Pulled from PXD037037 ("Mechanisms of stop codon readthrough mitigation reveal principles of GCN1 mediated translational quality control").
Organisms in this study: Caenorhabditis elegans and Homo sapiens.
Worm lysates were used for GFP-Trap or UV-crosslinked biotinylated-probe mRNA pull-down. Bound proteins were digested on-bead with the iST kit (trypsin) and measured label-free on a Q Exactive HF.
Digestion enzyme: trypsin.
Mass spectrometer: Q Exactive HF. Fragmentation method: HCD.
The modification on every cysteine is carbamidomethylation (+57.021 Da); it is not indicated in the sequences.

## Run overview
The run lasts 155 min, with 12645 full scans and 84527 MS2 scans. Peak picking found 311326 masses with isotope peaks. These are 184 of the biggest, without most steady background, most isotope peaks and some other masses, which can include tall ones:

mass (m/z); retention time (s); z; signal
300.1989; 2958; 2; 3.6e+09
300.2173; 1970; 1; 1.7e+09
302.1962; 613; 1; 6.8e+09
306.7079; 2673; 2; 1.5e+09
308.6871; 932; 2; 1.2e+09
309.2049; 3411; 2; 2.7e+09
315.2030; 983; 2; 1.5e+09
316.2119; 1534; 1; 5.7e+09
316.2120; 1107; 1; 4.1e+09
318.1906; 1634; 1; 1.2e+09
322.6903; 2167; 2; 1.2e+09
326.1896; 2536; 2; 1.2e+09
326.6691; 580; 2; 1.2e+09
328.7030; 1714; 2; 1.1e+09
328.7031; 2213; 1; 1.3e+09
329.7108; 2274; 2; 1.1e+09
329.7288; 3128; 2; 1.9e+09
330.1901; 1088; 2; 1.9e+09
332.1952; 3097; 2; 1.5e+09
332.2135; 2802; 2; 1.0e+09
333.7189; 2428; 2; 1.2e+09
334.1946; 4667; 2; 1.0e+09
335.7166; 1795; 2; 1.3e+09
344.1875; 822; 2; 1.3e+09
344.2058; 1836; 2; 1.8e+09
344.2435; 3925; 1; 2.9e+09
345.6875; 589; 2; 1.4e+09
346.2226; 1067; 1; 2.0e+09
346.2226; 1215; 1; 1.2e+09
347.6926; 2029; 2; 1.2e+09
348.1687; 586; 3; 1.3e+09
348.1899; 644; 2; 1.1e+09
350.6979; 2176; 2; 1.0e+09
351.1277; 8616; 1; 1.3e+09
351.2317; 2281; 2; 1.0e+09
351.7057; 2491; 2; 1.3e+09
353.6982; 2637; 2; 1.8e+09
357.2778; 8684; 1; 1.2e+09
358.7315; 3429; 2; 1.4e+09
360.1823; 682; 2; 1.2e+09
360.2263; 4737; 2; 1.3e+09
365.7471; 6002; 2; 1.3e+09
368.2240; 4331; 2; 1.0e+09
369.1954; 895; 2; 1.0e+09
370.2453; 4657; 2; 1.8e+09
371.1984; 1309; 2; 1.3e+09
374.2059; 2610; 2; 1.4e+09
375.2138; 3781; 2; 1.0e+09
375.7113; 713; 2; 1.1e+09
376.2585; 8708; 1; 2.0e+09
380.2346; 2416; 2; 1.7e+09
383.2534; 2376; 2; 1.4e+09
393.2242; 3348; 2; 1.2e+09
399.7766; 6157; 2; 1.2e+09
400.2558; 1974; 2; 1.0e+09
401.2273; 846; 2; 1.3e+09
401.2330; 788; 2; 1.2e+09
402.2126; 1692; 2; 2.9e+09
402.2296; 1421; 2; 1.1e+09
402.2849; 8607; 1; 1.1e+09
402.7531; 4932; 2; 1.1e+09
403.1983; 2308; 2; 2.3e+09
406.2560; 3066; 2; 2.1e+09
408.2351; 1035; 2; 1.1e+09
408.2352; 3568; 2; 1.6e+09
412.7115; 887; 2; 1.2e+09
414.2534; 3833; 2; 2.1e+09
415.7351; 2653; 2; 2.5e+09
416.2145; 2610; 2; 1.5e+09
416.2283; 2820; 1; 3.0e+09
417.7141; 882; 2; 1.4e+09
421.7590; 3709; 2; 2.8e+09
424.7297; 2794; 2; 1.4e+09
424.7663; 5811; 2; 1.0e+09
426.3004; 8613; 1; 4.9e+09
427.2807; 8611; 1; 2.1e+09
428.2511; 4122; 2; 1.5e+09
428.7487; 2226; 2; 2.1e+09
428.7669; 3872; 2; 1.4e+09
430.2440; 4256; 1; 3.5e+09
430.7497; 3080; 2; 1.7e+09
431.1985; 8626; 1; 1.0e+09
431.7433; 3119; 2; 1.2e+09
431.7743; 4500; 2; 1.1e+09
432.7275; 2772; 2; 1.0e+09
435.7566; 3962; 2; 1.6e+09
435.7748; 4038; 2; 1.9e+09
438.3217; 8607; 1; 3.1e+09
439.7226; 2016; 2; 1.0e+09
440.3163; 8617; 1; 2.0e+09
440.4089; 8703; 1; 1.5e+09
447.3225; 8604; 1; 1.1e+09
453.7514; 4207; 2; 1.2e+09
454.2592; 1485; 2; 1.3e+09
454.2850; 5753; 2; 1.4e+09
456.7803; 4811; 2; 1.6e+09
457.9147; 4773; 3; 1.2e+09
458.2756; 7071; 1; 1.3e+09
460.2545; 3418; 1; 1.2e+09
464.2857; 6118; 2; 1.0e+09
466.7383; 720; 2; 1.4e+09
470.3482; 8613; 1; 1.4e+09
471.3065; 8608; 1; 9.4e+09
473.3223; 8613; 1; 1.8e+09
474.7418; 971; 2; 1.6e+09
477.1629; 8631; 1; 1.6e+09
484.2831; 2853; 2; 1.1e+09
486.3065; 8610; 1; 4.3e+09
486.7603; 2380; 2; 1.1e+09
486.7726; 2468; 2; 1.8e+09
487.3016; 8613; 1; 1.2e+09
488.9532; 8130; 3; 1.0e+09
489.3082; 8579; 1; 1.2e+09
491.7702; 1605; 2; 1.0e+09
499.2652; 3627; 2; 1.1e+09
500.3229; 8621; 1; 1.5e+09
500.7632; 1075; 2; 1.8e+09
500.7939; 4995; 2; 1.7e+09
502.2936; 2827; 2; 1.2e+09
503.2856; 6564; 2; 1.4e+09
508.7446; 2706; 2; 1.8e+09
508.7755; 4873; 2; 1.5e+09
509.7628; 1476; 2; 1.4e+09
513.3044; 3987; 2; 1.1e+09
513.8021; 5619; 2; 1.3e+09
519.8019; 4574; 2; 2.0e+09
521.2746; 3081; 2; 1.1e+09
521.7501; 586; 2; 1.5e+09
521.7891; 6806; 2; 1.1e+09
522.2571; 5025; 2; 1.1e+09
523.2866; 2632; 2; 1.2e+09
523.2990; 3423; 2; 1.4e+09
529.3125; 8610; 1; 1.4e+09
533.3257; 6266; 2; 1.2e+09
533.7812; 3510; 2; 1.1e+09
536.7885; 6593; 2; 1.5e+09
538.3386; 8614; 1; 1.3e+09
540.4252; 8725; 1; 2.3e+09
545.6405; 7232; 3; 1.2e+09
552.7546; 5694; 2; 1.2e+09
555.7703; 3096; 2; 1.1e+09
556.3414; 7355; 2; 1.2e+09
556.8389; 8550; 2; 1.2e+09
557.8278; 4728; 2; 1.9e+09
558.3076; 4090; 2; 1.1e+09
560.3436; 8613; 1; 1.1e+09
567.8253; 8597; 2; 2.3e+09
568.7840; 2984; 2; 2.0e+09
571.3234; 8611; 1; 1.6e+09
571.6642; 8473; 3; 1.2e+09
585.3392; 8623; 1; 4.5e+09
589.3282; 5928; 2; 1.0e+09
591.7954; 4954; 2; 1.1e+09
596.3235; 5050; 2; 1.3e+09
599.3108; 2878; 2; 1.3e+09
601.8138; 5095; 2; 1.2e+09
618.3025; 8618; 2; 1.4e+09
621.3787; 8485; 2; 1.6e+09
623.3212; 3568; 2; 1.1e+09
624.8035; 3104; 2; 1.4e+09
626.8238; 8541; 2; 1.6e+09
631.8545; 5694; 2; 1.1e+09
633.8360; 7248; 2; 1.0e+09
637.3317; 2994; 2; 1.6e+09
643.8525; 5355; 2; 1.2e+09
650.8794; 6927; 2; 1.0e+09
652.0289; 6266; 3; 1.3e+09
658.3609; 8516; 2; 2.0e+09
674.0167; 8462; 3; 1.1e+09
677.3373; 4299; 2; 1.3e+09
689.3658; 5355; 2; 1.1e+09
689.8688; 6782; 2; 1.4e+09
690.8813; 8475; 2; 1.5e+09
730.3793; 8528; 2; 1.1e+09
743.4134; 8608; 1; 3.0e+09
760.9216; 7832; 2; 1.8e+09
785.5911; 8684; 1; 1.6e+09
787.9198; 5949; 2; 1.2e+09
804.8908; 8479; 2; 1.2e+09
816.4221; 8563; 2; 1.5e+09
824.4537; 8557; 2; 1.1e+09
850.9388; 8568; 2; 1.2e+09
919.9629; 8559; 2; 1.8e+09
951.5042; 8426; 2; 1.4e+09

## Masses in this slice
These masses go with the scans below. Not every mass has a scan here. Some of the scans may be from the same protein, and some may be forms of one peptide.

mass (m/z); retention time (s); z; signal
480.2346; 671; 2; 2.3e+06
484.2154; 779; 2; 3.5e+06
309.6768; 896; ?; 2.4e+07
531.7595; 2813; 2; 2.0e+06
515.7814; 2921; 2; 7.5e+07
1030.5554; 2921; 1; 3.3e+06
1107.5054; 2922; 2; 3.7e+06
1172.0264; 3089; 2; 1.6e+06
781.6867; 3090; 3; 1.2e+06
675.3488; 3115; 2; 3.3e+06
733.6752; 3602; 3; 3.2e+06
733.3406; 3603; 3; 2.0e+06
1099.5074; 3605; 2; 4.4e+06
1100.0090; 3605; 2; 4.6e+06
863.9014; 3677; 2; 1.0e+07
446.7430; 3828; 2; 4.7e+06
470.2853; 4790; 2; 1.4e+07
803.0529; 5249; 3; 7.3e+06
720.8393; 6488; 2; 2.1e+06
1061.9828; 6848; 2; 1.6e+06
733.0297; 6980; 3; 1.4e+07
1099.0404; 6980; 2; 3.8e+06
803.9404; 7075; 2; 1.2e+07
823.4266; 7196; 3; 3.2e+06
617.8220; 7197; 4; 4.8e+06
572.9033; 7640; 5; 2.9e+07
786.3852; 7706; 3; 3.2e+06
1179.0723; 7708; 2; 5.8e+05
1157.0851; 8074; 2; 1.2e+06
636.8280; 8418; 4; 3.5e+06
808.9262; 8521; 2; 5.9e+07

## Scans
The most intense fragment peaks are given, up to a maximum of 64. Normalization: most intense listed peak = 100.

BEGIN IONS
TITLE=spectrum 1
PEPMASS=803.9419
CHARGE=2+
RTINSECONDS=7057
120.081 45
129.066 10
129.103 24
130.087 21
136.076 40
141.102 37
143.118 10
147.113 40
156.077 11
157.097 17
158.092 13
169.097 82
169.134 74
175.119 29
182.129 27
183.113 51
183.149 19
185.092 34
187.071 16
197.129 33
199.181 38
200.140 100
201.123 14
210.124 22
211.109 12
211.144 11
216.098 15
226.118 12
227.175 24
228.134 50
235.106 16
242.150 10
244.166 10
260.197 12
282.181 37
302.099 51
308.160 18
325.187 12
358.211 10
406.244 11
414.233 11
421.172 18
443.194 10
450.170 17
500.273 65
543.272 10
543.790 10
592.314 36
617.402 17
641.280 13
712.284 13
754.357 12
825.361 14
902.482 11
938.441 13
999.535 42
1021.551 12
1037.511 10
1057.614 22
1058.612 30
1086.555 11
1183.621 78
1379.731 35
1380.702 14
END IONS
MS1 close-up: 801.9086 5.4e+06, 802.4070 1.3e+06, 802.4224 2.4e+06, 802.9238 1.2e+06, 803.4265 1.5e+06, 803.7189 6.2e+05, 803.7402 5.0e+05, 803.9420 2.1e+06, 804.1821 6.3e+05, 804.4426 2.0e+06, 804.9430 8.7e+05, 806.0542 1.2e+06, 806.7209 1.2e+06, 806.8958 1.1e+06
Candidate peptides:
1. QVPVPSPADDEILVK (high)
Protein: Alcohol dehydrogenase 1 (adh-1, Q17334)
Peak assignments:
mz,ion
200.140,a2+
1183.621,y11+
500.273,y9++
302.099,int. ADD
228.134,b2+
999.535,y9+
147.113,y1+
592.314,y11++
1379.731,y13+
129.103,y1-H2O+
210.124,b2-H2O+
130.087,y1-NH3+
308.160,b3-NH3+
641.280,int. PADDEI
211.109,b2-NH3+
325.187,b3+
902.482,y8+
406.244,b4-H2O+
543.790,y10++

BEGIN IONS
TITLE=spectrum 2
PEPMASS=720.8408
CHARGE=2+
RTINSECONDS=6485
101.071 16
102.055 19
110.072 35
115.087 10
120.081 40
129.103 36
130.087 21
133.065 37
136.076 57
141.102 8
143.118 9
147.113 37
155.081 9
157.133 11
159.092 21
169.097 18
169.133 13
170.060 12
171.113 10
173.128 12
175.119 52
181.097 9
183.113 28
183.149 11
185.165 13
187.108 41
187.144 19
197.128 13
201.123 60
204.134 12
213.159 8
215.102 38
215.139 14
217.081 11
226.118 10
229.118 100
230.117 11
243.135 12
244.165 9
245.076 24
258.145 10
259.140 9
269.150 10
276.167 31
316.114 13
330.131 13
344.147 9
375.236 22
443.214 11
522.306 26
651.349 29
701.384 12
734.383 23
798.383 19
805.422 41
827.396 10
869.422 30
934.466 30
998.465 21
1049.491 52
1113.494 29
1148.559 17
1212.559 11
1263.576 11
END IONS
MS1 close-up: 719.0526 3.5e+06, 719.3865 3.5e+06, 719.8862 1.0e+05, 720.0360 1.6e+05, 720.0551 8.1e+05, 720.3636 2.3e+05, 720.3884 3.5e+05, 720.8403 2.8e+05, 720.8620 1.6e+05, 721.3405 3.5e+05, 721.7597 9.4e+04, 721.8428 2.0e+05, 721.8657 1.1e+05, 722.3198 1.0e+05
Candidate peptides:
1. LDVDEAM[Oxidation]EFVTR (high)
Protein: Alcohol dehydrogenase 1 (adh-1, Q17334)
Peak assignments:
mz,ion
229.118,b2+
201.123,a2+
175.119,y1+
1049.491,y9-CH4SO+
805.422,y7-CH4SO+
120.081,F immonium
276.167,y2+
934.466,y8-CH4SO+
869.422,y7+
1113.494,y9+
651.349,y5+
522.306,y4+
734.383,y6-CH4SO+
375.236,y3+
998.465,y8+
798.383,y6+
102.055,E immonium
1148.559,y10-CH4SO+
316.114,int. DEA
330.131,int. DVD
443.214,b4+
1212.559,y10+
344.147,int. VDE
259.140,y2-NH3+

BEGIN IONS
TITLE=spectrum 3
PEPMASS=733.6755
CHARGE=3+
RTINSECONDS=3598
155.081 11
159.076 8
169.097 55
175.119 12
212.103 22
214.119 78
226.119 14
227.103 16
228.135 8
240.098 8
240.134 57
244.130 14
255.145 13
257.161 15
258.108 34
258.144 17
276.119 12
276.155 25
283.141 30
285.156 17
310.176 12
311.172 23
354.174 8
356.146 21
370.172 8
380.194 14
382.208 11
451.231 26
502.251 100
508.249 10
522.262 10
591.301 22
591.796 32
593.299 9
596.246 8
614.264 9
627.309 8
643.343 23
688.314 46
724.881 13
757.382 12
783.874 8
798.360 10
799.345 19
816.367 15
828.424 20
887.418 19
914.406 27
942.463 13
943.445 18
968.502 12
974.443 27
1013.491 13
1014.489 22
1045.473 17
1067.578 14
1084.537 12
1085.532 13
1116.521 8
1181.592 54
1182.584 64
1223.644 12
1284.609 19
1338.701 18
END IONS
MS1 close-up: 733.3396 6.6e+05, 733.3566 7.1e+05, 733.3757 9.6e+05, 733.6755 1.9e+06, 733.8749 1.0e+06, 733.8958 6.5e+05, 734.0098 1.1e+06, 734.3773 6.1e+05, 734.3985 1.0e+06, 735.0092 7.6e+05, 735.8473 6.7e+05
Candidate peptides:
1. SSTMGPAPGGAPAAASAQGEPEEK with an M+1 precursor (fairly high)
Protein: Uncharacterized protein (C32E8.4, P91126)
Peak assignments:
mz,ion
502.251,y4+
214.119,int. AAA
240.134,int. APA
688.314,y6+
258.108,b3-H2O+
283.141,int. APGG
914.406,b11+
974.443,y9+
451.231,int. PAPGGA
276.155,y2+
311.172,int. APAA
212.103,int. PGG
356.146,int. EPE
887.418,y8+
1284.609,y13+
799.345,y7-NH3+
258.144,y2-H2O+
1045.473,y10+
816.367,y7+
380.194,int. PAPGG
226.119,int. GPA
276.119,b3+
798.360,y7-H2O+
614.264,b7-H2O+
1116.521,y11+
783.874,y17++

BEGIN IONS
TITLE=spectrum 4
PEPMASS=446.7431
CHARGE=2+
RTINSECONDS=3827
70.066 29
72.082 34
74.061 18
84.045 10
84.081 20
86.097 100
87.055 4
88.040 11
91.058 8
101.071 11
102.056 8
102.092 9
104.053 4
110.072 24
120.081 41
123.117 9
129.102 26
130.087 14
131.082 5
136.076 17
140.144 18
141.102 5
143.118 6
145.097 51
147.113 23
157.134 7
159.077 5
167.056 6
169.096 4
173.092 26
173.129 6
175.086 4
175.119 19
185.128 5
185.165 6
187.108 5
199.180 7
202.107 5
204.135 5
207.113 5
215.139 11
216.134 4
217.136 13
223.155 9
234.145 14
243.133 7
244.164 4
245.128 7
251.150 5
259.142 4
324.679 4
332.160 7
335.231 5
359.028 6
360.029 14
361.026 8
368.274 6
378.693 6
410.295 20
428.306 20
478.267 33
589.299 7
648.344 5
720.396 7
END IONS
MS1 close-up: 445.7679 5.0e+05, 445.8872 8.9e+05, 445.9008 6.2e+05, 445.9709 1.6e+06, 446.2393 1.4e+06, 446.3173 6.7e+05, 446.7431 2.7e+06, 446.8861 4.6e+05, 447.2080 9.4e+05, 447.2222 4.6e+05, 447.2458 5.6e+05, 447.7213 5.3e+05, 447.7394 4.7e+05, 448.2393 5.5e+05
Candidate peptides:
1. TALEPFSK (high)
Protein: SSD domain-containing protein (ptr-14, Q21883)
Peak assignments:
mz,ion
86.097,L/I immonium
145.097,a2+
120.081,F immonium
478.267,y4+
70.066,P immonium
173.092,b2+
129.102,y1-H2O+
147.113,y1+
84.081,K-NH3 immonium
74.061,a1+
234.145,y2+
130.087,y1-NH3+
217.136,int. PF-CO
215.139,int. LE-CO
84.045,E-H2O immonium
102.056,E immonium
720.396,y6+
245.128,int. PF
332.160,int. PFS
589.299,y5-H2O+
243.133,int. LE
157.134,int. AL-CO
185.128,int. AL
216.134,y2-H2O+

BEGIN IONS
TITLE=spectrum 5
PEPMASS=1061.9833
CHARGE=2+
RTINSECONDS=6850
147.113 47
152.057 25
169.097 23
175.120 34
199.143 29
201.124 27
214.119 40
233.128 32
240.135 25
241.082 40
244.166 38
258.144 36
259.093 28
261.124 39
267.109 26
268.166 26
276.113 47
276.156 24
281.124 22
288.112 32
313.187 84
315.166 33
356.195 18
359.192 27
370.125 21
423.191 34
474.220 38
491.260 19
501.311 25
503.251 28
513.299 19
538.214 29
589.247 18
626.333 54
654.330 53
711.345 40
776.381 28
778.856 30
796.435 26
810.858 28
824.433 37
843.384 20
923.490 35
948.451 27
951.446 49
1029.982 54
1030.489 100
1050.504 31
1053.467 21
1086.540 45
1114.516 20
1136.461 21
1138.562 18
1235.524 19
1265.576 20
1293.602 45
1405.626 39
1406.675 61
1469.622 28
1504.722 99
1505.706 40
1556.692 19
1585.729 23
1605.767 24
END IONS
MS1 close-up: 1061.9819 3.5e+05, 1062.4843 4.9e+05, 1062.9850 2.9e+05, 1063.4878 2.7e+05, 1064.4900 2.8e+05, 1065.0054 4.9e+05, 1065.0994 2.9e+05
Candidate peptides:
1. EEEEEALNEVGYDDLGGVR (medium)
Protein: Transitional endoplasmic reticulum ATPase homolog 2 (cdc-48.2, P54812), if the peptide is right
Peak assignments:
mz,ion
1406.675,y13+
951.446,y9+
1293.602,y12+
241.082,b2-H2O+
175.120,y1+
1050.504,y10+
259.093,b2+
501.311,y5+
370.125,b3-H2O+
1053.467,prec-NH3++

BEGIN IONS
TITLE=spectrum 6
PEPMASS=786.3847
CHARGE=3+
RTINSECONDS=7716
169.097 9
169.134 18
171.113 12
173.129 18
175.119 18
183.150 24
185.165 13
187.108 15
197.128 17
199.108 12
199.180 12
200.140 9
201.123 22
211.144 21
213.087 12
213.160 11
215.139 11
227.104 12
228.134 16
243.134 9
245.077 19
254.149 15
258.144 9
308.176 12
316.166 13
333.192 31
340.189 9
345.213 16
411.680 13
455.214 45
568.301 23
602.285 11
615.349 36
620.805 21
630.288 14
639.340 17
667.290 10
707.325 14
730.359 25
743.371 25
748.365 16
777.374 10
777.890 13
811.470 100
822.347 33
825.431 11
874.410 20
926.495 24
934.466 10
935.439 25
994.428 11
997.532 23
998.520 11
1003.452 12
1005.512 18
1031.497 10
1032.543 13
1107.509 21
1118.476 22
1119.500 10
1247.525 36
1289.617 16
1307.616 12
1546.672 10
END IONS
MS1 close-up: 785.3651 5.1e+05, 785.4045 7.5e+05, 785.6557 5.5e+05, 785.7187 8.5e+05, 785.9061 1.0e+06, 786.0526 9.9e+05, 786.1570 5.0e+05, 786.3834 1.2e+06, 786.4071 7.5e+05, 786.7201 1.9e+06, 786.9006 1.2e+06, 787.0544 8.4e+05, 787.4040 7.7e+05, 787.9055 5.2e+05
Candidate peptides:
1. SARGEELMEDELADPVPEITR (high)
Protein: Transitional endoplasmic reticulum ATPase homolog 2 (cdc-48.2, P54812)
Peak assignments:
mz,ion
811.470,y7+
1247.525,b11+
615.349,y5+
743.371,b7+
926.495,y8+
997.532,y9+
1118.476,b10+
874.410,b8+
175.119,y1+
707.325,b13-H2O++
630.288,b6+
1003.452,b9+
308.176,y5++
1546.672,b14+
340.189,int. PEI

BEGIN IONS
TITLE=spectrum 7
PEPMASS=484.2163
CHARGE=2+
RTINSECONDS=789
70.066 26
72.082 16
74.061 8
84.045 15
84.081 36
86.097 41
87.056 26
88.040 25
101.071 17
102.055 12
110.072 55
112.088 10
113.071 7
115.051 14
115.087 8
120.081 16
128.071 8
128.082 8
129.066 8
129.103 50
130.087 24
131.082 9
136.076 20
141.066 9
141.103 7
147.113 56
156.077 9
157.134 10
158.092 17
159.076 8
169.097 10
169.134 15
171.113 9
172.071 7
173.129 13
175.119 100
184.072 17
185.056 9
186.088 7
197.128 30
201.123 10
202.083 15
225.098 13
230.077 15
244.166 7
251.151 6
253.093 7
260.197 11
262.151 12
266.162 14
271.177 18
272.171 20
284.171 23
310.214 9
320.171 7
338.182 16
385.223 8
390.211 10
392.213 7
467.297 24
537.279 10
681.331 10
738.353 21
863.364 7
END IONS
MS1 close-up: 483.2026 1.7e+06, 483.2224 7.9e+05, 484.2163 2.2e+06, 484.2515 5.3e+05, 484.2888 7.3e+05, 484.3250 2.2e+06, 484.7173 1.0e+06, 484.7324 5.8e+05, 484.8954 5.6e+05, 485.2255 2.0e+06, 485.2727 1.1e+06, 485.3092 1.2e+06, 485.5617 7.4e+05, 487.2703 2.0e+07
Candidate peptides:
1. NDGGSFQSR (high)
Protein: Kettin homolog (ketn-1, V6CLP5)
Peak assignments:
mz,ion
175.119,y1+
87.056,a1+
88.040,D immonium
738.353,y7+
101.071,Q immonium
158.092,y1-NH3+
120.081,F immonium
230.077,b2+
202.083,a2+
84.045,Q-NH3 immonium
262.151,y2+
112.088,R-NH3 immonium
681.331,y6+
390.211,y3+
537.279,y4+

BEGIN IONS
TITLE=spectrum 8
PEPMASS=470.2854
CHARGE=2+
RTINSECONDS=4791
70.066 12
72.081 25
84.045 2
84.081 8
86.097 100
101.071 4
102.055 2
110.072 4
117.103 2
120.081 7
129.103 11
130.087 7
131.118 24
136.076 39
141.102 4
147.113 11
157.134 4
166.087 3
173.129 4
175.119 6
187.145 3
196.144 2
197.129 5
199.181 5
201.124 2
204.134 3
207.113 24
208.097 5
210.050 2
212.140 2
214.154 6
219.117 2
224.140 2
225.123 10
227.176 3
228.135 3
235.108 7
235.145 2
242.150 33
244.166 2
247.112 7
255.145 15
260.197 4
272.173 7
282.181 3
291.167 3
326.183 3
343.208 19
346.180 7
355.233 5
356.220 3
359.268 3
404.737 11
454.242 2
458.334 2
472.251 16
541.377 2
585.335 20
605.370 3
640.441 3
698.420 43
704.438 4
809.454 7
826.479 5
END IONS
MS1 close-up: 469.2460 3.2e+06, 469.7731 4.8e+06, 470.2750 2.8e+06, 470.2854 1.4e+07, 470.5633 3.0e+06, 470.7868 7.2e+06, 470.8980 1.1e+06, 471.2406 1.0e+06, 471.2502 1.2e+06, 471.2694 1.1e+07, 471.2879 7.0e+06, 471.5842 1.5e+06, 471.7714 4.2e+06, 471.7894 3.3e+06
Candidate peptides:
1. IQLIEAPR (high)
Protein: Kettin homolog (ketn-1, V6CLP5)
Peak assignments:
mz,ion
86.097,L/I immonium
698.420,y6+
242.150,b2+
585.335,y5+
343.208,y3+
472.251,y4+
255.145,y2-NH3+
70.066,P immonium
404.737,y7-H2O++
225.123,b2-NH3+
272.173,y2+
809.454,y7-NH3+
214.154,a2+
175.119,y1+
826.479,y7+
355.233,b3+
199.181,int. LI-CO
101.071,Q immonium
326.183,y3-NH3+
356.220,int. LIE
227.176,int. LI
102.055,E immonium
224.140,b2-H2O+
84.045,E-H2O immonium
454.242,y4-H2O+

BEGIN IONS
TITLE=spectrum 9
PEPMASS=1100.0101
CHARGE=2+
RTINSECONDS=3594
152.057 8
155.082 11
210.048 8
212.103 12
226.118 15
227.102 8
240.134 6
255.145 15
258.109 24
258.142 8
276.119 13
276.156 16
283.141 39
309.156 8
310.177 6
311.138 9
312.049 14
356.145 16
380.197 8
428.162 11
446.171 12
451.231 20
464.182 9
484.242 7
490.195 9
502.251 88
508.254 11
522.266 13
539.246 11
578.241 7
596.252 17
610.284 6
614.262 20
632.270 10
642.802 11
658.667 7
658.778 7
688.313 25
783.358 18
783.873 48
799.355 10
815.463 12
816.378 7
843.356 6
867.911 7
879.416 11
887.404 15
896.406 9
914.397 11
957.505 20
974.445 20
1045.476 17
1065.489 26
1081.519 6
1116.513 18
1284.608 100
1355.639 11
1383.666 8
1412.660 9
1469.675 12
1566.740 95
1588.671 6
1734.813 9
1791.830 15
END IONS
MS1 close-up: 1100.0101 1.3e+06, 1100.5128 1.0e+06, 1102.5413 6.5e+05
Candidate peptides:
1. SSTMGPAPGGAPAAASAQGEPEEK with an M+1 precursor (high)
Protein: Uncharacterized protein (C32E8.4, P91126)
Peak assignments:
mz,ion
1284.608,y13+
1566.740,y17+
502.251,y4+
783.873,y17++
283.141,int. APGG
688.313,y6+
258.109,b3-H2O+
451.231,int. PAPGGA
974.445,y9+
614.262,b7-H2O+
1116.513,y11+
1045.476,y10+
276.156,y2+
356.145,int. EPE
1791.830,y20+
226.118,int. GPA
887.404,y8+
276.119,b3+
1469.675,y16+
446.171,b5-H2O+
212.103,int. PGG
914.397,b11+
155.082,int. GP
1355.639,y14+
642.802,y13++
799.355,y7-NH3+
632.270,b7+
1734.813,y19+
896.406,b11-H2O+
1412.660,y15+
464.182,b5+
258.142,y2-H2O+
227.102,int. EP
867.911,y19++
484.242,y4-H2O+
816.378,y7+
843.356,b10+
240.134,int. APA

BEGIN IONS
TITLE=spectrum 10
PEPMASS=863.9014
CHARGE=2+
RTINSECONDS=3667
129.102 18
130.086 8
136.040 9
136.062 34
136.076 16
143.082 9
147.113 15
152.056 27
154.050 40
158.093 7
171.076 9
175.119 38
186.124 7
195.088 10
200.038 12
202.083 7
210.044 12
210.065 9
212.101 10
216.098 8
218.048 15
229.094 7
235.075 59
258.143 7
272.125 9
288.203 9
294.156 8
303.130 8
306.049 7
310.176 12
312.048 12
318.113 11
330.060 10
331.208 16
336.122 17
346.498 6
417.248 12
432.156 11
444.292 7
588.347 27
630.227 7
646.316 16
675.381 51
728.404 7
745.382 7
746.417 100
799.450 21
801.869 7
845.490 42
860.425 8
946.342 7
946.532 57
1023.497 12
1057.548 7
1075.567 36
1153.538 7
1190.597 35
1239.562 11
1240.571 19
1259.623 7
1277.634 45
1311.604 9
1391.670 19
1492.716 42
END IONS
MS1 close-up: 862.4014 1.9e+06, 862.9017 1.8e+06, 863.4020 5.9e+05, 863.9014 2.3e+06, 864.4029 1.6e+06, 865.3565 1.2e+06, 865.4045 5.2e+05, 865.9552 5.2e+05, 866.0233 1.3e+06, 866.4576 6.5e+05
Candidate peptides:
1. SM[Oxidation]TNSDETVASGSLGVR (high)
Protein: Uncharacterized protein R144.12 (R144.12, Q629J5)
Peak assignments:
mz,ion
746.417,y8+
235.075,b2+
946.532,y10+
675.381,y7+
1277.634,y13+
845.490,y9+
1492.716,y15+
175.119,y1+
1075.567,y11+
1190.597,y12+
588.347,y6+
1391.670,y14+
336.122,b3+
331.208,y3+
432.156,b4-H2O+
318.113,b3-H2O+
272.125,b3-CH4SO+
171.076,b2-CH4SO+
303.130,int. TNS
216.098,int. TN
728.404,y8-H2O+
258.143,int. VAS
1259.623,y13-H2O+
158.093,y1-NH3+
444.292,y4+
1057.548,y11-H2O+
202.083,int. NS

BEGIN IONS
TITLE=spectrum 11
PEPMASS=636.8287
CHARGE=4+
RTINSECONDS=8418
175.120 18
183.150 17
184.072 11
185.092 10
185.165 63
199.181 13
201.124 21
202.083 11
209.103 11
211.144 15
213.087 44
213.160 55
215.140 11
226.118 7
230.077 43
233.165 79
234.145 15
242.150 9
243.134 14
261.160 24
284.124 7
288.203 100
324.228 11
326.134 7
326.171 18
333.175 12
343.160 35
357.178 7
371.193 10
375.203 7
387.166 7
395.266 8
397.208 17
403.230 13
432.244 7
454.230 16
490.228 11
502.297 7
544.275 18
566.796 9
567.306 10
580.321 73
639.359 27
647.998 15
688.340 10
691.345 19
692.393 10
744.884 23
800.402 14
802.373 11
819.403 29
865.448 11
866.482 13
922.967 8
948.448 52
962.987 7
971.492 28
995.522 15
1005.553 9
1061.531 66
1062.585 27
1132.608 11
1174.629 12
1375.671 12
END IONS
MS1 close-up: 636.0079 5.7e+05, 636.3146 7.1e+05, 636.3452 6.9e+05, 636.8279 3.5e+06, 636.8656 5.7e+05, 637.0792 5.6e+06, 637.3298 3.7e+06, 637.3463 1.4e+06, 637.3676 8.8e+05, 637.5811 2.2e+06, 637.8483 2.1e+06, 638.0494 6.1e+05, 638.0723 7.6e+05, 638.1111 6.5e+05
Candidate peptides:
1. FLNDLPDIQLNEHENIHVDLR (high)
Protein: Kettin homolog (ketn-1, V6CLP5)
Peak assignments:
mz,ion
288.203,y2+
233.165,a2+
343.160,int. LND
971.492,y16++
639.359,y5+
261.160,b2+
744.884,y12++
175.120,y1+
326.171,int. DLP
454.230,int. PDIQ
647.998,y16+++
995.522,y8+
800.402,y13-NH3++
866.482,y7+
403.230,y3+
1375.671,y11+
865.448,y14++
490.228,b4+
688.340,y11++
566.796,y9++
922.967,y15++
502.297,y4+
962.987,y16-NH3++
357.178,int. DIQ
375.203,b3+

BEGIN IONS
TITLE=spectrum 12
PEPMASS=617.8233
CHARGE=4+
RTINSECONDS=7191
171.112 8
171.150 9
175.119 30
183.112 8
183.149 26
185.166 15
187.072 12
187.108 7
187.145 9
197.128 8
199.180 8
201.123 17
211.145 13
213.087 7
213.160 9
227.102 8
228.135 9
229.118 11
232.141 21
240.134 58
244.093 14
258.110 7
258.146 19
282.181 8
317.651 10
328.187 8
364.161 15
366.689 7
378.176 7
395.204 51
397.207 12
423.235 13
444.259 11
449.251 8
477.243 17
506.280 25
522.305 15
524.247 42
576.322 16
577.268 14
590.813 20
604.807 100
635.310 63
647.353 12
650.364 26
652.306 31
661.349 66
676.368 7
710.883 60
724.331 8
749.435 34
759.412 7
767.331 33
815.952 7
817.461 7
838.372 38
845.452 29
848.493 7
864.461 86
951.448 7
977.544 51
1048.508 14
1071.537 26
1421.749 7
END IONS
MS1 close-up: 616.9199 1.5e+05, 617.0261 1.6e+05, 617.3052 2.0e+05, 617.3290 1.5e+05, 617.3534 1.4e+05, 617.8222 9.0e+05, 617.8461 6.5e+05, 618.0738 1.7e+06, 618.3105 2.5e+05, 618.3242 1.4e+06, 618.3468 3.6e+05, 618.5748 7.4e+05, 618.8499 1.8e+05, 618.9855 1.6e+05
Candidate peptides:
1. RYSVEPLPEHLVPIADQEYGR (high)
Protein: Uncharacterized protein R144.12 (R144.12, Q629J5)
Peak assignments:
mz,ion
604.807,b10++
661.349,b11++
635.310,b5+
710.883,b12++
395.204,y3+
524.247,y4+
838.372,y7+
767.331,y6+
652.306,y5+
175.119,y1+
845.452,b7+
183.149,int. PL-CO
232.141,y2+
477.243,int. LPEH
201.123,int. VE-CO
364.161,int. PEH
185.166,int. LV-CO
244.093,int. DQ
1048.508,y9+
211.145,int. PL
397.207,int. PIAD
187.072,int. AD
229.118,int. VE
317.651,y5-H2O++
213.160,int. LV
282.181,int. PIA
227.102,int. EP
197.128,int. VP
817.461,a7+
366.689,b6++
378.176,y3-NH3+
258.110,int. QE
951.448,y8+
187.108,int. SV
815.952,b14++
759.412,b13++

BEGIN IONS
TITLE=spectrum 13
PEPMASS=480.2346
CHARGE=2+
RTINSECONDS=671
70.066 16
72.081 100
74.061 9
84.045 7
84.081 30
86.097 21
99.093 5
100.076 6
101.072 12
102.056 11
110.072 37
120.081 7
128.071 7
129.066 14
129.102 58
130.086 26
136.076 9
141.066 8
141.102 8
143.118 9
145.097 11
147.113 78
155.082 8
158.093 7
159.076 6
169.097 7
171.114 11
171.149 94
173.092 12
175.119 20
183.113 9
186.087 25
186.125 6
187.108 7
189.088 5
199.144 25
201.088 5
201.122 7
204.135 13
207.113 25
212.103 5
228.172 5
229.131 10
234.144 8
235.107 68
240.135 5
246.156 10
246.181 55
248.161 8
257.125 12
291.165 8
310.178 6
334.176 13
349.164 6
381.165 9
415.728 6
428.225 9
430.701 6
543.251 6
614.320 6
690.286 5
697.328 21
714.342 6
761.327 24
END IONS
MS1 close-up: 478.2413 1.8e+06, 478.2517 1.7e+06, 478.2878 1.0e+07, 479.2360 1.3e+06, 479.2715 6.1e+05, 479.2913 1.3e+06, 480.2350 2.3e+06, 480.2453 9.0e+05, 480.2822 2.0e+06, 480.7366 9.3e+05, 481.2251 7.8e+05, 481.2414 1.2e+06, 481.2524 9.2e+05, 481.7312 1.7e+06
Candidate peptides:
1. VVAM[Oxidation]DHGSK (high)
Protein: Alcohol dehydrogenase 1 (adh-1, Q17334)
Peak assignments:
mz,ion
72.081,V immonium
171.149,a2+
147.113,y1+
129.102,y1-H2O+
110.072,H immonium
84.081,K-NH3 immonium
130.086,y1-NH3+
199.144,b2+
761.327,y7+
697.328,y7-CH4SO+
428.225,y4+
381.165,y7++
234.144,y2+
291.165,y3+
430.701,y8++
349.164,y7-CH4SO++
543.251,y5+
690.286,y6+

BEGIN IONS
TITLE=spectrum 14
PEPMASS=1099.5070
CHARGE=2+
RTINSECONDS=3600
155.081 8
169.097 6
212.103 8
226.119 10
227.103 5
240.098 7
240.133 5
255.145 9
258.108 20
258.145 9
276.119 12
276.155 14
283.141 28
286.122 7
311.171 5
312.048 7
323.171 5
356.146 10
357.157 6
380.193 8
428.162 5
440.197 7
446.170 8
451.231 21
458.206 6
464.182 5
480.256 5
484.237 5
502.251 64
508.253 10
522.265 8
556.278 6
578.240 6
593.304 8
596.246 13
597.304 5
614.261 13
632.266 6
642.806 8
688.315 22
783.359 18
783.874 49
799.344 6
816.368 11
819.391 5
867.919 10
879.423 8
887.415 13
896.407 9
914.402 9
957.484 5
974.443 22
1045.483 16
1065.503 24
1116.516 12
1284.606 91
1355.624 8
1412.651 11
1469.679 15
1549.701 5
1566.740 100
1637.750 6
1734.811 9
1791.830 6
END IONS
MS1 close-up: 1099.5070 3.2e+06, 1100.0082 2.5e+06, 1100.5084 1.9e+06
Candidate peptides:
1. SSTMGPAPGGAPAAASAQGEPEEK (high)
Protein: Uncharacterized protein (C32E8.4, P91126)
Peak assignments:
mz,ion
1566.740,y17+
1284.606,y13+
502.251,y4+
783.874,y17++
283.141,int. APGG
688.315,y6+
974.443,y9+
451.231,int. PAPGGA
258.108,b3-H2O+
1045.483,y10+
1469.679,y16+
276.155,y2+
614.261,b7-H2O+
887.415,y8+
1116.516,y11+
276.119,b3+
1412.651,y15+
816.368,y7+
356.146,int. EPE
226.119,int. GPA
867.919,y19++
1734.811,y19+
258.145,y2-H2O+
914.402,b11+
446.170,b5-H2O+
380.193,int. PAPGG
212.103,int. PGG
642.806,y13++
155.081,int. GP
286.122,int. MGP
799.344,y7-NH3+
632.266,b7+
1791.830,y20+
357.157,int. MGPA
169.097,int. PA
484.237,y4-H2O+
464.182,b5+
311.171,int. APAA
819.391,y18++
227.103,int. EP
1549.701,b19-H2O+
240.133,int. APA
323.171,int. GPAP

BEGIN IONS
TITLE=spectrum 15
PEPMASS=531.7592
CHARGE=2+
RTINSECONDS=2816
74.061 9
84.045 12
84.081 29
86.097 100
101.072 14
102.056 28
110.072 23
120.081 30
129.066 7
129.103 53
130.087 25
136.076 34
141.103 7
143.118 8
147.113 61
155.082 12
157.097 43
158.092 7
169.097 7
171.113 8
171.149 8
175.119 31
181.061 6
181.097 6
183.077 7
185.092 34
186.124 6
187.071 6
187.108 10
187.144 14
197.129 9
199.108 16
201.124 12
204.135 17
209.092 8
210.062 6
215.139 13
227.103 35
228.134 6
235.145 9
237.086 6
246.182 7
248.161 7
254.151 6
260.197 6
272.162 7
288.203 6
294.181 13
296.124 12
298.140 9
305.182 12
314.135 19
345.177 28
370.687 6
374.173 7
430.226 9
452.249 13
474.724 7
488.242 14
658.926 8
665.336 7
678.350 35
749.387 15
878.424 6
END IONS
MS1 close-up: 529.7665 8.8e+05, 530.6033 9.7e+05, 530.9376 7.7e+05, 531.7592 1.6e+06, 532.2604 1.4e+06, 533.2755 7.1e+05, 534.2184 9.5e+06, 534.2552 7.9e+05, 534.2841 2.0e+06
Candidate peptides:
1. SPEAPEFTGK (high)
Protein: Kettin homolog (ketn-1, V6CLP5)
Peak assignments:
mz,ion
147.113,y1+
129.103,y1-H2O+
157.097,a2+
678.350,y6+
185.092,b2+
120.081,F immonium
84.081,K-NH3 immonium
102.056,E immonium
130.087,y1-NH3+
314.135,b3+
204.135,y2+
749.387,y7+
488.242,y9++
452.249,y4+
305.182,y3+
84.045,E-H2O immonium
296.124,b3-H2O+
187.108,y2-NH3+
298.140,int. PEA
74.061,T immonium
374.173,int. PEF
878.424,y8+
186.124,y2-H2O+

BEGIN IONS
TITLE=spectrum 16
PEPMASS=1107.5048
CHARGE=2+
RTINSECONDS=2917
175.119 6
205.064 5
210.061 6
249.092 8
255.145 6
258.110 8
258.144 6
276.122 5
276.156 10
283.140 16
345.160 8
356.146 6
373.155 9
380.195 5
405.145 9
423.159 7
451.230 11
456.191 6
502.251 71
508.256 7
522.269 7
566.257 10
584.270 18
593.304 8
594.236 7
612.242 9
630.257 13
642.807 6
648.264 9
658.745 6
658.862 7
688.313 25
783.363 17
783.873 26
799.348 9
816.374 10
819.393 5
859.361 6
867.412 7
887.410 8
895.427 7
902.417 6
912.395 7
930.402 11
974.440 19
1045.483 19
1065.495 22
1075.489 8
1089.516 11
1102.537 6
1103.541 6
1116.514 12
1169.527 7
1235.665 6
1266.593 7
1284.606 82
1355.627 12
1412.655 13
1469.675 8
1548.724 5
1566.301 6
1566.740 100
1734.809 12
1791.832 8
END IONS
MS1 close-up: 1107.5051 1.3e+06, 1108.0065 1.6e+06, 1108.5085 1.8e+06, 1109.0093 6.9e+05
Relative to scan 14, the neutral mass is about 16.00 Da heavier. Shared peaks include that scan's y13++, y15+, y16+, y17+, y17++, y18++, y19+ and y20+. Shifted by that mass: that scan's b7+ to 648.264, b11+ to 930.402.
Candidate peptides:
1. SSTM[Oxidation]GPAPGGAPAAASAQGEPEEK (high)
Protein: Uncharacterized protein (C32E8.4, P91126)
Peak assignments:
mz,ion
1566.740,y17+
1284.606,y13+
502.251,y4+
783.873,y17++
688.313,y6+
974.440,y9+
1045.483,y10+
584.270,b7-CH4SO+
283.140,int. APGG
1412.655,y15+
630.257,b7-H2O+
1734.809,y19+
1116.514,y11+
1355.627,y14+
451.230,int. PAPGGA
930.402,b11+
276.156,y2+
816.374,y7+
373.155,int. M[Oxidation]GPA
648.264,b7+
799.348,y7-NH3+
405.145,b4-H2O+
249.092,int. TM[Oxidation]
1469.675,y16+
1791.832,y20+
887.410,y8+
258.110,b3-H2O+
1266.593,y13-H2O+
912.395,b11-H2O+
1169.527,b14+
423.159,b4+
258.144,y2-H2O+
642.807,y13++
356.146,int. EPE
859.361,b10+
1548.724,y17-H2O+
276.122,b3+
380.195,int. PAPGG
819.393,y18++
205.064,int. M[Oxidation]G

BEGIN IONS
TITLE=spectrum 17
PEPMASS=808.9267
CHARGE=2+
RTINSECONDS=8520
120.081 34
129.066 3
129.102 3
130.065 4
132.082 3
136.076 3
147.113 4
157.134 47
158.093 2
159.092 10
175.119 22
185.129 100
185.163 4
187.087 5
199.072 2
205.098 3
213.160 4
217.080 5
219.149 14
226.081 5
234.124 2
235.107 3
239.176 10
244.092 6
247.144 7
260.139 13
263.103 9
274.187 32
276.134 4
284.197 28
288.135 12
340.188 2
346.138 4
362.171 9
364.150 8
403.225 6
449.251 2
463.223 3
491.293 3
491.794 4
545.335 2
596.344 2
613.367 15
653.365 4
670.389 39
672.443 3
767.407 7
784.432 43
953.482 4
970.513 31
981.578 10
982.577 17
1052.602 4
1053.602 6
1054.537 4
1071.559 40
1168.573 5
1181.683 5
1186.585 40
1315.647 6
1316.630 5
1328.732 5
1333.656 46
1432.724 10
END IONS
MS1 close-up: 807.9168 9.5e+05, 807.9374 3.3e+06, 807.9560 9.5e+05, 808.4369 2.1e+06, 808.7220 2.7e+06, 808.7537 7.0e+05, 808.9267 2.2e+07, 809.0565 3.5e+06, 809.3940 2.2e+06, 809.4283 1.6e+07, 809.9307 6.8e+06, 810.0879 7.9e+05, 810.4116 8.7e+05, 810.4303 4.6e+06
Candidate peptides:
1. ALVFDTWNGPLEVR (high)
Protein: Alcohol dehydrogenase 1 (adh-1, Q17334)
Peak assignments:
mz,ion
185.129,b2+
157.134,a2+
1333.656,y11+
784.432,y7+
1186.585,y10+
1071.559,y9+
670.389,y6+
120.081,F immonium
274.187,y2+
970.513,y8+
284.197,b3+
175.119,y1+
613.367,y5+
219.149,int. VF-CO
260.139,int. TW-CO
288.135,int. TW
159.092,W immonium
1432.724,y12+
263.103,int. FD
362.171,int. VFD
364.150,int. FDT
767.407,y7-NH3+
247.144,int. VF
1315.647,y11-H2O+
1316.630,y11-NH3+
1168.573,y10-H2O+
185.163,int. LV-CO
346.138,int. FDT-H2O
1054.537,y9-NH3+
953.482,y8-NH3+
653.365,y6-NH3+
213.160,int. LV
235.107,int. FD-CO
463.223,int. VFDT
596.344,y5-NH3+
158.093,y1-NH3+
340.188,int. PLE

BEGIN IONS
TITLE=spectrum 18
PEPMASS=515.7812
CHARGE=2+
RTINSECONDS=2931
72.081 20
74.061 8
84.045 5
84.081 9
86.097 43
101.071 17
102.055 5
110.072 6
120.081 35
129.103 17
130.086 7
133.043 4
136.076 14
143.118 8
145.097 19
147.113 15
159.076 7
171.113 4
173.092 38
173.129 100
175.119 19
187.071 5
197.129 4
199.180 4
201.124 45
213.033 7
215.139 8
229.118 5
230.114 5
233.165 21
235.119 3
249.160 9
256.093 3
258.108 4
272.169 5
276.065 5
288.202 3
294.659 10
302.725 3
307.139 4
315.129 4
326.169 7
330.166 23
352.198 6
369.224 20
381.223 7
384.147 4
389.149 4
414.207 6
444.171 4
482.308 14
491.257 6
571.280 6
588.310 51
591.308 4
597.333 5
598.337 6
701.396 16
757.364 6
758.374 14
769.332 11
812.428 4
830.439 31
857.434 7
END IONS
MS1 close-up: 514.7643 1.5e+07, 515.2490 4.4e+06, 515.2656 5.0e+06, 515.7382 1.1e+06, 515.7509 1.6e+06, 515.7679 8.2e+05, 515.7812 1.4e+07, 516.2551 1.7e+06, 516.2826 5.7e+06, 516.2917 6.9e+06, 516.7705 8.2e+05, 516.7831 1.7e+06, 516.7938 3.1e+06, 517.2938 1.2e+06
Candidate peptides:
1. TVELPSTQR (high)
Protein: Alcohol dehydrogenase 1 (adh-1, Q17334)
Peak assignments:
mz,ion
173.129,a2+
588.310,y5+
201.124,b2+
86.097,L/I immonium
830.439,y7+
330.166,b3+
72.081,V immonium
175.119,y1+
101.071,Q immonium
701.396,y6+
294.659,y5++
74.061,a1+
571.280,y5-NH3+
491.257,y4+
102.055,E immonium
229.118,int. VE
84.045,E-H2O immonium
230.114,int. TQ
812.428,y7-H2O+
Probably mixed in: TAVCDIPPR [z=2] - b2+ 173.092, y3+ 369.224, y4+ 482.308, y5+ 597.333, y6+ 757.364

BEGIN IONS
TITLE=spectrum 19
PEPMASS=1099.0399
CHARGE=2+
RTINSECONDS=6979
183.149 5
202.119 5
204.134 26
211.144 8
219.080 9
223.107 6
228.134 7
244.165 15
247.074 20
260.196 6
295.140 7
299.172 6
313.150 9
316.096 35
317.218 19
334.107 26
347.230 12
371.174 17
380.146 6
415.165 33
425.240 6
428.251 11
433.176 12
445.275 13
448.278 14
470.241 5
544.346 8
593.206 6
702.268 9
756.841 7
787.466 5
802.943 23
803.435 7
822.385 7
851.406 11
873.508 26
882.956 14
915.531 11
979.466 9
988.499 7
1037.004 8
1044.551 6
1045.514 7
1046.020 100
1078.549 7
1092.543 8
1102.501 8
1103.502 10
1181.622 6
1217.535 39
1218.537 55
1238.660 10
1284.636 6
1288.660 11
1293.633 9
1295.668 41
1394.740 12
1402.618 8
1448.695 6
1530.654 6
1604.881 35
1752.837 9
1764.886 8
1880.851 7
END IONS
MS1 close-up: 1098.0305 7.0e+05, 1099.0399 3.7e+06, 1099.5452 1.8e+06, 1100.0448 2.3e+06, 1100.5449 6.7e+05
Candidate peptides:
1. DMSVCPLVGGHEGAGSVVQIGK (high)
Protein: Alcohol dehydrogenase 1 (adh-1, Q17334)
Peak assignments:
mz,ion
1295.668,y14+
1604.881,y17+
316.096,b3-H2O+
415.165,b4-H2O+
334.107,b3+
204.134,y2+
802.943,y17++
247.074,b2+
317.218,y3+
371.174,int. CPL
882.956,y18++
445.275,y4+
433.176,b4+
1394.740,y15+
428.251,y4-NH3+
915.531,y10+
1238.660,y13+
219.080,a2+
211.144,int. PL
544.346,y5+
1764.886,y18+
1880.851,b19+
228.134,int. VQ
299.172,int. QIG
593.206,b5+
1181.622,y12+
183.149,int. PL-CO
470.241,int. VCPL
787.466,y8+

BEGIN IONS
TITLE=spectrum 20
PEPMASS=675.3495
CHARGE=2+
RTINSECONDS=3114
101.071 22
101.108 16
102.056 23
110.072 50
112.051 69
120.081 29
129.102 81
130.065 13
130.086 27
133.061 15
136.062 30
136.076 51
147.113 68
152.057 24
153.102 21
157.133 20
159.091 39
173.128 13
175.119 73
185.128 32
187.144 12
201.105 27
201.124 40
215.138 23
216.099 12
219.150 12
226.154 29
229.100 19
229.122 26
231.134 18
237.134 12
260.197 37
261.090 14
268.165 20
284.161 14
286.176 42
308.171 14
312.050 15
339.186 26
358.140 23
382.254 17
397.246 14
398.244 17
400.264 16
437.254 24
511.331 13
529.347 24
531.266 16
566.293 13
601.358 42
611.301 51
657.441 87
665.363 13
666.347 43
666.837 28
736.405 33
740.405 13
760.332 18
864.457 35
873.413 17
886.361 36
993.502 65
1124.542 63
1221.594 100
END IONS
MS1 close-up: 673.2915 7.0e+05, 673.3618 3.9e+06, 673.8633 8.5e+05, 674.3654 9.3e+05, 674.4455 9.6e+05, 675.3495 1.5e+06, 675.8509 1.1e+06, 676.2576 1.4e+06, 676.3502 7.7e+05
Candidate peptides:
1. KPMEQAVEYVR (high)
Protein: Alcohol dehydrogenase 1 (adh-1, Q17334)
Peak assignments:
mz,ion
1221.594,y10+
175.119,y1+
993.502,y8+
1124.542,y9+
136.076,Y immonium
611.301,y10++
666.347,prec-H2O++
864.457,y7+
736.405,y6+
226.154,b2+
666.837,prec-NH3++
339.186,b3-H2O+
437.254,y3+
102.056,E immonium
101.071,Q immonium
101.108,a1+
566.293,y4+
665.363,y5+

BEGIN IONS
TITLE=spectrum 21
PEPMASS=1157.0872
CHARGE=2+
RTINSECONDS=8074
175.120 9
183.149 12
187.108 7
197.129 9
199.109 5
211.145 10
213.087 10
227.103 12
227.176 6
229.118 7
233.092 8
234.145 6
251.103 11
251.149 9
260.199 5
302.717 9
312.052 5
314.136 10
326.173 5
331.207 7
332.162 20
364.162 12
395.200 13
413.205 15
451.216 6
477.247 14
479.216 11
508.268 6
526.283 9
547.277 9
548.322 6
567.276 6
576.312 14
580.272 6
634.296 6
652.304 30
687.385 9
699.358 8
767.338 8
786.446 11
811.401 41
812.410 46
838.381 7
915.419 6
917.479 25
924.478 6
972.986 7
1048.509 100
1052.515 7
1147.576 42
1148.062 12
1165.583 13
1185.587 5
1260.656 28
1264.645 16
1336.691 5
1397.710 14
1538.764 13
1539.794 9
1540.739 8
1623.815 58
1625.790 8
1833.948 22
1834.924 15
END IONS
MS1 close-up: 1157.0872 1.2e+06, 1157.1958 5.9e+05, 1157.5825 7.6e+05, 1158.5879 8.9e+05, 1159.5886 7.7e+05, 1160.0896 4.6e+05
Candidate peptides:
1. YSVEPLPEHLVPIADQEYGR with an M+1 precursor (high)
Protein: Uncharacterized protein R144.12 (R144.12, Q629J5)
Peak assignments:
mz,ion
1048.509,y9+
1623.815,y14+
812.410,y14++
1147.576,y10+
652.304,y5+
1260.656,y11+
917.479,y16++
1833.948,y16+
332.162,b3-H2O+
1264.645,b11+
413.205,int. SVEP
1397.710,y12+
576.312,int. PEHLV
477.247,int. LPEH
395.200,y3+
1165.583,b10+
1148.062,prec-NH3++
364.162,int. PEH
183.149,int. PL-CO
227.103,int. EP
251.103,b2+
479.216,b4+
211.145,int. PL
175.120,y1+
687.385,int. PLPEHL
197.129,int. VP
251.149,int. HL
699.358,y12++
767.338,y6+
233.092,b2-H2O+
838.381,y7+
972.986,y17-H2O++
229.118,int. VE
1052.515,b9+
187.108,int. SV
451.216,a4+
634.296,y5-H2O+
326.173,int. VEP
199.109,int. EP-CO

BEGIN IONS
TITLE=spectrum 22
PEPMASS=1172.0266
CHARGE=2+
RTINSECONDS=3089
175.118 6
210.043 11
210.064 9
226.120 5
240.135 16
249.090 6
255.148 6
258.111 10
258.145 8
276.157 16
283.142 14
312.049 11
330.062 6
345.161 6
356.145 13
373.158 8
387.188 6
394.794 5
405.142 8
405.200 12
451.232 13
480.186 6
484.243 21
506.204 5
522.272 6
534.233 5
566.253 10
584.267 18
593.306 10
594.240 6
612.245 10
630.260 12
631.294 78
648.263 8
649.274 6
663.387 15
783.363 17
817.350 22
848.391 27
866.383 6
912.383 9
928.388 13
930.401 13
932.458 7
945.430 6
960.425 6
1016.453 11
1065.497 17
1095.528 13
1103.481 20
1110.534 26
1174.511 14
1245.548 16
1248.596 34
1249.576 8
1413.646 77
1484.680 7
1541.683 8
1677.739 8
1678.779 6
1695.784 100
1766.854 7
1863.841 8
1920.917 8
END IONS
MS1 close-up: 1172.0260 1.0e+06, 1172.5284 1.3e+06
Against scan 16, this peptide measures about 129.04 Da heavier. The peaks in common include that scan's b7+ and b11+. Moved by the same mass: that scan's y2+ to 405.200 (y3+ here), y4+ to 631.294 (y5+ here), y6+ to 817.350 (y7+ here), y7+ to 945.430 (y8+ here), y8+ to 1016.453 (y9+ here).
Candidate peptides:
1. SSTM[Oxidation]GPAPGGAPAAASAQGEPEEKE (high)
Protein: Uncharacterized protein (C32E8.4, P91126)
Peak assignments:
mz,ion
1695.784,y18+
631.294,y5+
1413.646,y14+
848.391,y18++
817.350,y7+
1103.481,y10+
584.267,b7-CH4SO+
240.135,int. APA
1245.548,y12+
276.157,y2+
1174.511,y11+
283.142,int. APGG
356.145,int. EPE
928.388,y8-NH3+
451.232,int. PAPGGA
930.401,b11+
405.200,y3+
630.260,b7-H2O+
1016.453,y9+
258.111,b3-H2O+
912.383,b11-H2O+
648.263,b7+
1863.841,y20+
1677.739,y18-H2O+
405.142,b4-H2O+
1541.683,y16+
1920.917,y21+
258.145,y2-H2O+
1484.680,y15+
1766.854,y19+
932.458,y20++
249.090,int. TM[Oxidation]
1678.779,y18-NH3+
945.430,y8+
387.188,y3-H2O+
226.120,int. GPA
534.233,y4+

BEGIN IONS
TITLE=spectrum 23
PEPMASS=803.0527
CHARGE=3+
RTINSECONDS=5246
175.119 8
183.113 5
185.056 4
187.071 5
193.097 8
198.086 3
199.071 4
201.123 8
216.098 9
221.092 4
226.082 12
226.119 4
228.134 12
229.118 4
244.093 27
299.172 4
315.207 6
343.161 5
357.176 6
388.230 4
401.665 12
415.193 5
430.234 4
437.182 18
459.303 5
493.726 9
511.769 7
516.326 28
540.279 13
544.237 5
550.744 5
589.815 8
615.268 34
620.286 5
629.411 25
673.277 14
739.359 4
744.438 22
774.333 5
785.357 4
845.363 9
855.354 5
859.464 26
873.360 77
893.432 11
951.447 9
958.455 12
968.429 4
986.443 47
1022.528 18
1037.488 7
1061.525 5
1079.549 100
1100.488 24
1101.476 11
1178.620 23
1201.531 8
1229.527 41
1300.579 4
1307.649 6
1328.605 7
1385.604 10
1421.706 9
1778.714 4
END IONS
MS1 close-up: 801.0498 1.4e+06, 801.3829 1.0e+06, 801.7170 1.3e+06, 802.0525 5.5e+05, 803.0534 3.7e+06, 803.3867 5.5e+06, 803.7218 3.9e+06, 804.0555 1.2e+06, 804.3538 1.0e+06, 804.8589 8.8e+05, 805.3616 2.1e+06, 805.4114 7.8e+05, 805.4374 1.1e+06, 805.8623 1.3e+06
Candidate peptides:
1. REEEEEALNEVGYDDLGGVRK (high)
Protein: Transitional endoplasmic reticulum ATPase homolog 2 (cdc-48.2, P54812)
Peak assignments:
mz,ion
1079.549,y10+
873.360,b7+
986.443,b8+
1229.527,b10+
615.268,b10++
516.326,y5+
244.093,int. NE
859.464,y8+
629.411,y6+
1100.488,b9+
1178.620,y11+
744.438,y7+
437.182,b7++
1022.528,y9+
673.277,b5+
540.279,y10++
228.134,int. LN
401.665,b6++
226.082,int. NE-H2O
958.455,a8+
1385.604,b12+
216.098,int. NE-CO
493.726,b8++
1421.706,y13+
845.363,a7+
201.123,int. EV-CO
193.097,int. GY-CO
589.815,y11++
1201.531,a10+
511.769,y9++
1328.605,b11+
357.176,int. LNE
1307.649,y12+
315.207,y6++
544.237,b4+
415.193,b3+
343.161,int. NEV
855.354,b7-H2O+
550.744,b9++
459.303,y4+
229.118,int. EV
221.092,int. GY
299.172,int. ALN
430.234,y8++
968.429,b8-H2O+

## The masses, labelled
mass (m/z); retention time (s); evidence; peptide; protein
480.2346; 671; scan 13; VVAM[Oxidation]DHGSK; adh-1
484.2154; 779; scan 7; NDGGSFQSR; ketn-1
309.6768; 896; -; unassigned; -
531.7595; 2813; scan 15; SPEAPEFTGK; ketn-1
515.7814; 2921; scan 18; TVELPSTQR; adh-1
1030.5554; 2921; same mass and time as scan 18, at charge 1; TVELPSTQR; adh-1
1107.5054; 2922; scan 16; SSTM[Oxidation]GPAPGGAPAAASAQGEPEEK; C32E8.4
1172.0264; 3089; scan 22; SSTM[Oxidation]GPAPGGAPAAASAQGEPEEKE; C32E8.4
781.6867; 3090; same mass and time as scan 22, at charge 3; SSTM[Oxidation]GPAPGGAPAAASAQGEPEEKE; C32E8.4
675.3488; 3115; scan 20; KPMEQAVEYVR; adh-1
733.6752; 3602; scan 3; SSTMGPAPGGAPAAASAQGEPEEK with an M+1 precursor; C32E8.4
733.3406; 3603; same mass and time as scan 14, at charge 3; SSTMGPAPGGAPAAASAQGEPEEK; C32E8.4
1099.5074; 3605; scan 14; SSTMGPAPGGAPAAASAQGEPEEK; C32E8.4
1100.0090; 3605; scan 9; SSTMGPAPGGAPAAASAQGEPEEK with an M+1 precursor; C32E8.4
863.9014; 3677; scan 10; SM[Oxidation]TNSDETVASGSLGVR; R144.12
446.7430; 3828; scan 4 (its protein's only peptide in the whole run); TALEPFSK; ptr-14 (rests on one peptide)
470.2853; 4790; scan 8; IQLIEAPR; ketn-1
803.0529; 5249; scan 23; REEEEEALNEVGYDDLGGVRK; cdc-48.2
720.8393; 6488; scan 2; LDVDEAM[Oxidation]EFVTR; adh-1
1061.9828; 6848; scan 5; EEEEEALNEVGYDDLGGVR (uncertain); cdc-48.2, if the peptide is right
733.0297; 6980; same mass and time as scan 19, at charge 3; DMSVCPLVGGHEGAGSVVQIGK; adh-1
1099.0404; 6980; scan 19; DMSVCPLVGGHEGAGSVVQIGK; adh-1
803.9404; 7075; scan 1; QVPVPSPADDEILVK; adh-1
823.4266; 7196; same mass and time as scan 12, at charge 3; RYSVEPLPEHLVPIADQEYGR; R144.12
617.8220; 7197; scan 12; RYSVEPLPEHLVPIADQEYGR; R144.12
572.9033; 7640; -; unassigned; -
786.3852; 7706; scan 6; SARGEELMEDELADPVPEITR; cdc-48.2
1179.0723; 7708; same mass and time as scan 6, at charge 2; SARGEELMEDELADPVPEITR; cdc-48.2
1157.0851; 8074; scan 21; YSVEPLPEHLVPIADQEYGR with an M+1 precursor; R144.12
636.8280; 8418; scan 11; FLNDLPDIQLNEHENIHVDLR; ketn-1
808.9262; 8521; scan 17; ALVFDTWNGPLEVR; adh-1

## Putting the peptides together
- Scans 1, 2, 13, 17, 18, 19 and 20: 7 peptides of Alcohol dehydrogenase 1 (adh-1, Q17334). These scans cover residues 2-39, 59-80, 200-208, 252-262 and 301-312 of its 349 residues.
- Scans 3, 9, 14, 16 and 22: 2 peptides of Uncharacterized protein (C32E8.4, P91126). These scans cover residues 36-60 of its 60 residues.
- Scans 6 and 23: 2 peptides of Transitional endoplasmic reticulum ATPase homolog 2 (cdc-48.2, P54812). These scans cover residues 196-216 and 722-742 of its 810 residues. Scan 5 may belong here too.
- Scans 7, 8, 11 and 15: 4 peptides of Kettin homolog (ketn-1, V6CLP5). These scans cover residues 784-792, 802-811, 1464-1484 and 2501-2508 of its 4963 residues.
- Scans 10, 12 and 21: 3 peptides of Uncharacterized protein R144.12 (R144.12, Q629J5). These scans cover residues 55-75 and 96-112 of its 333 residues.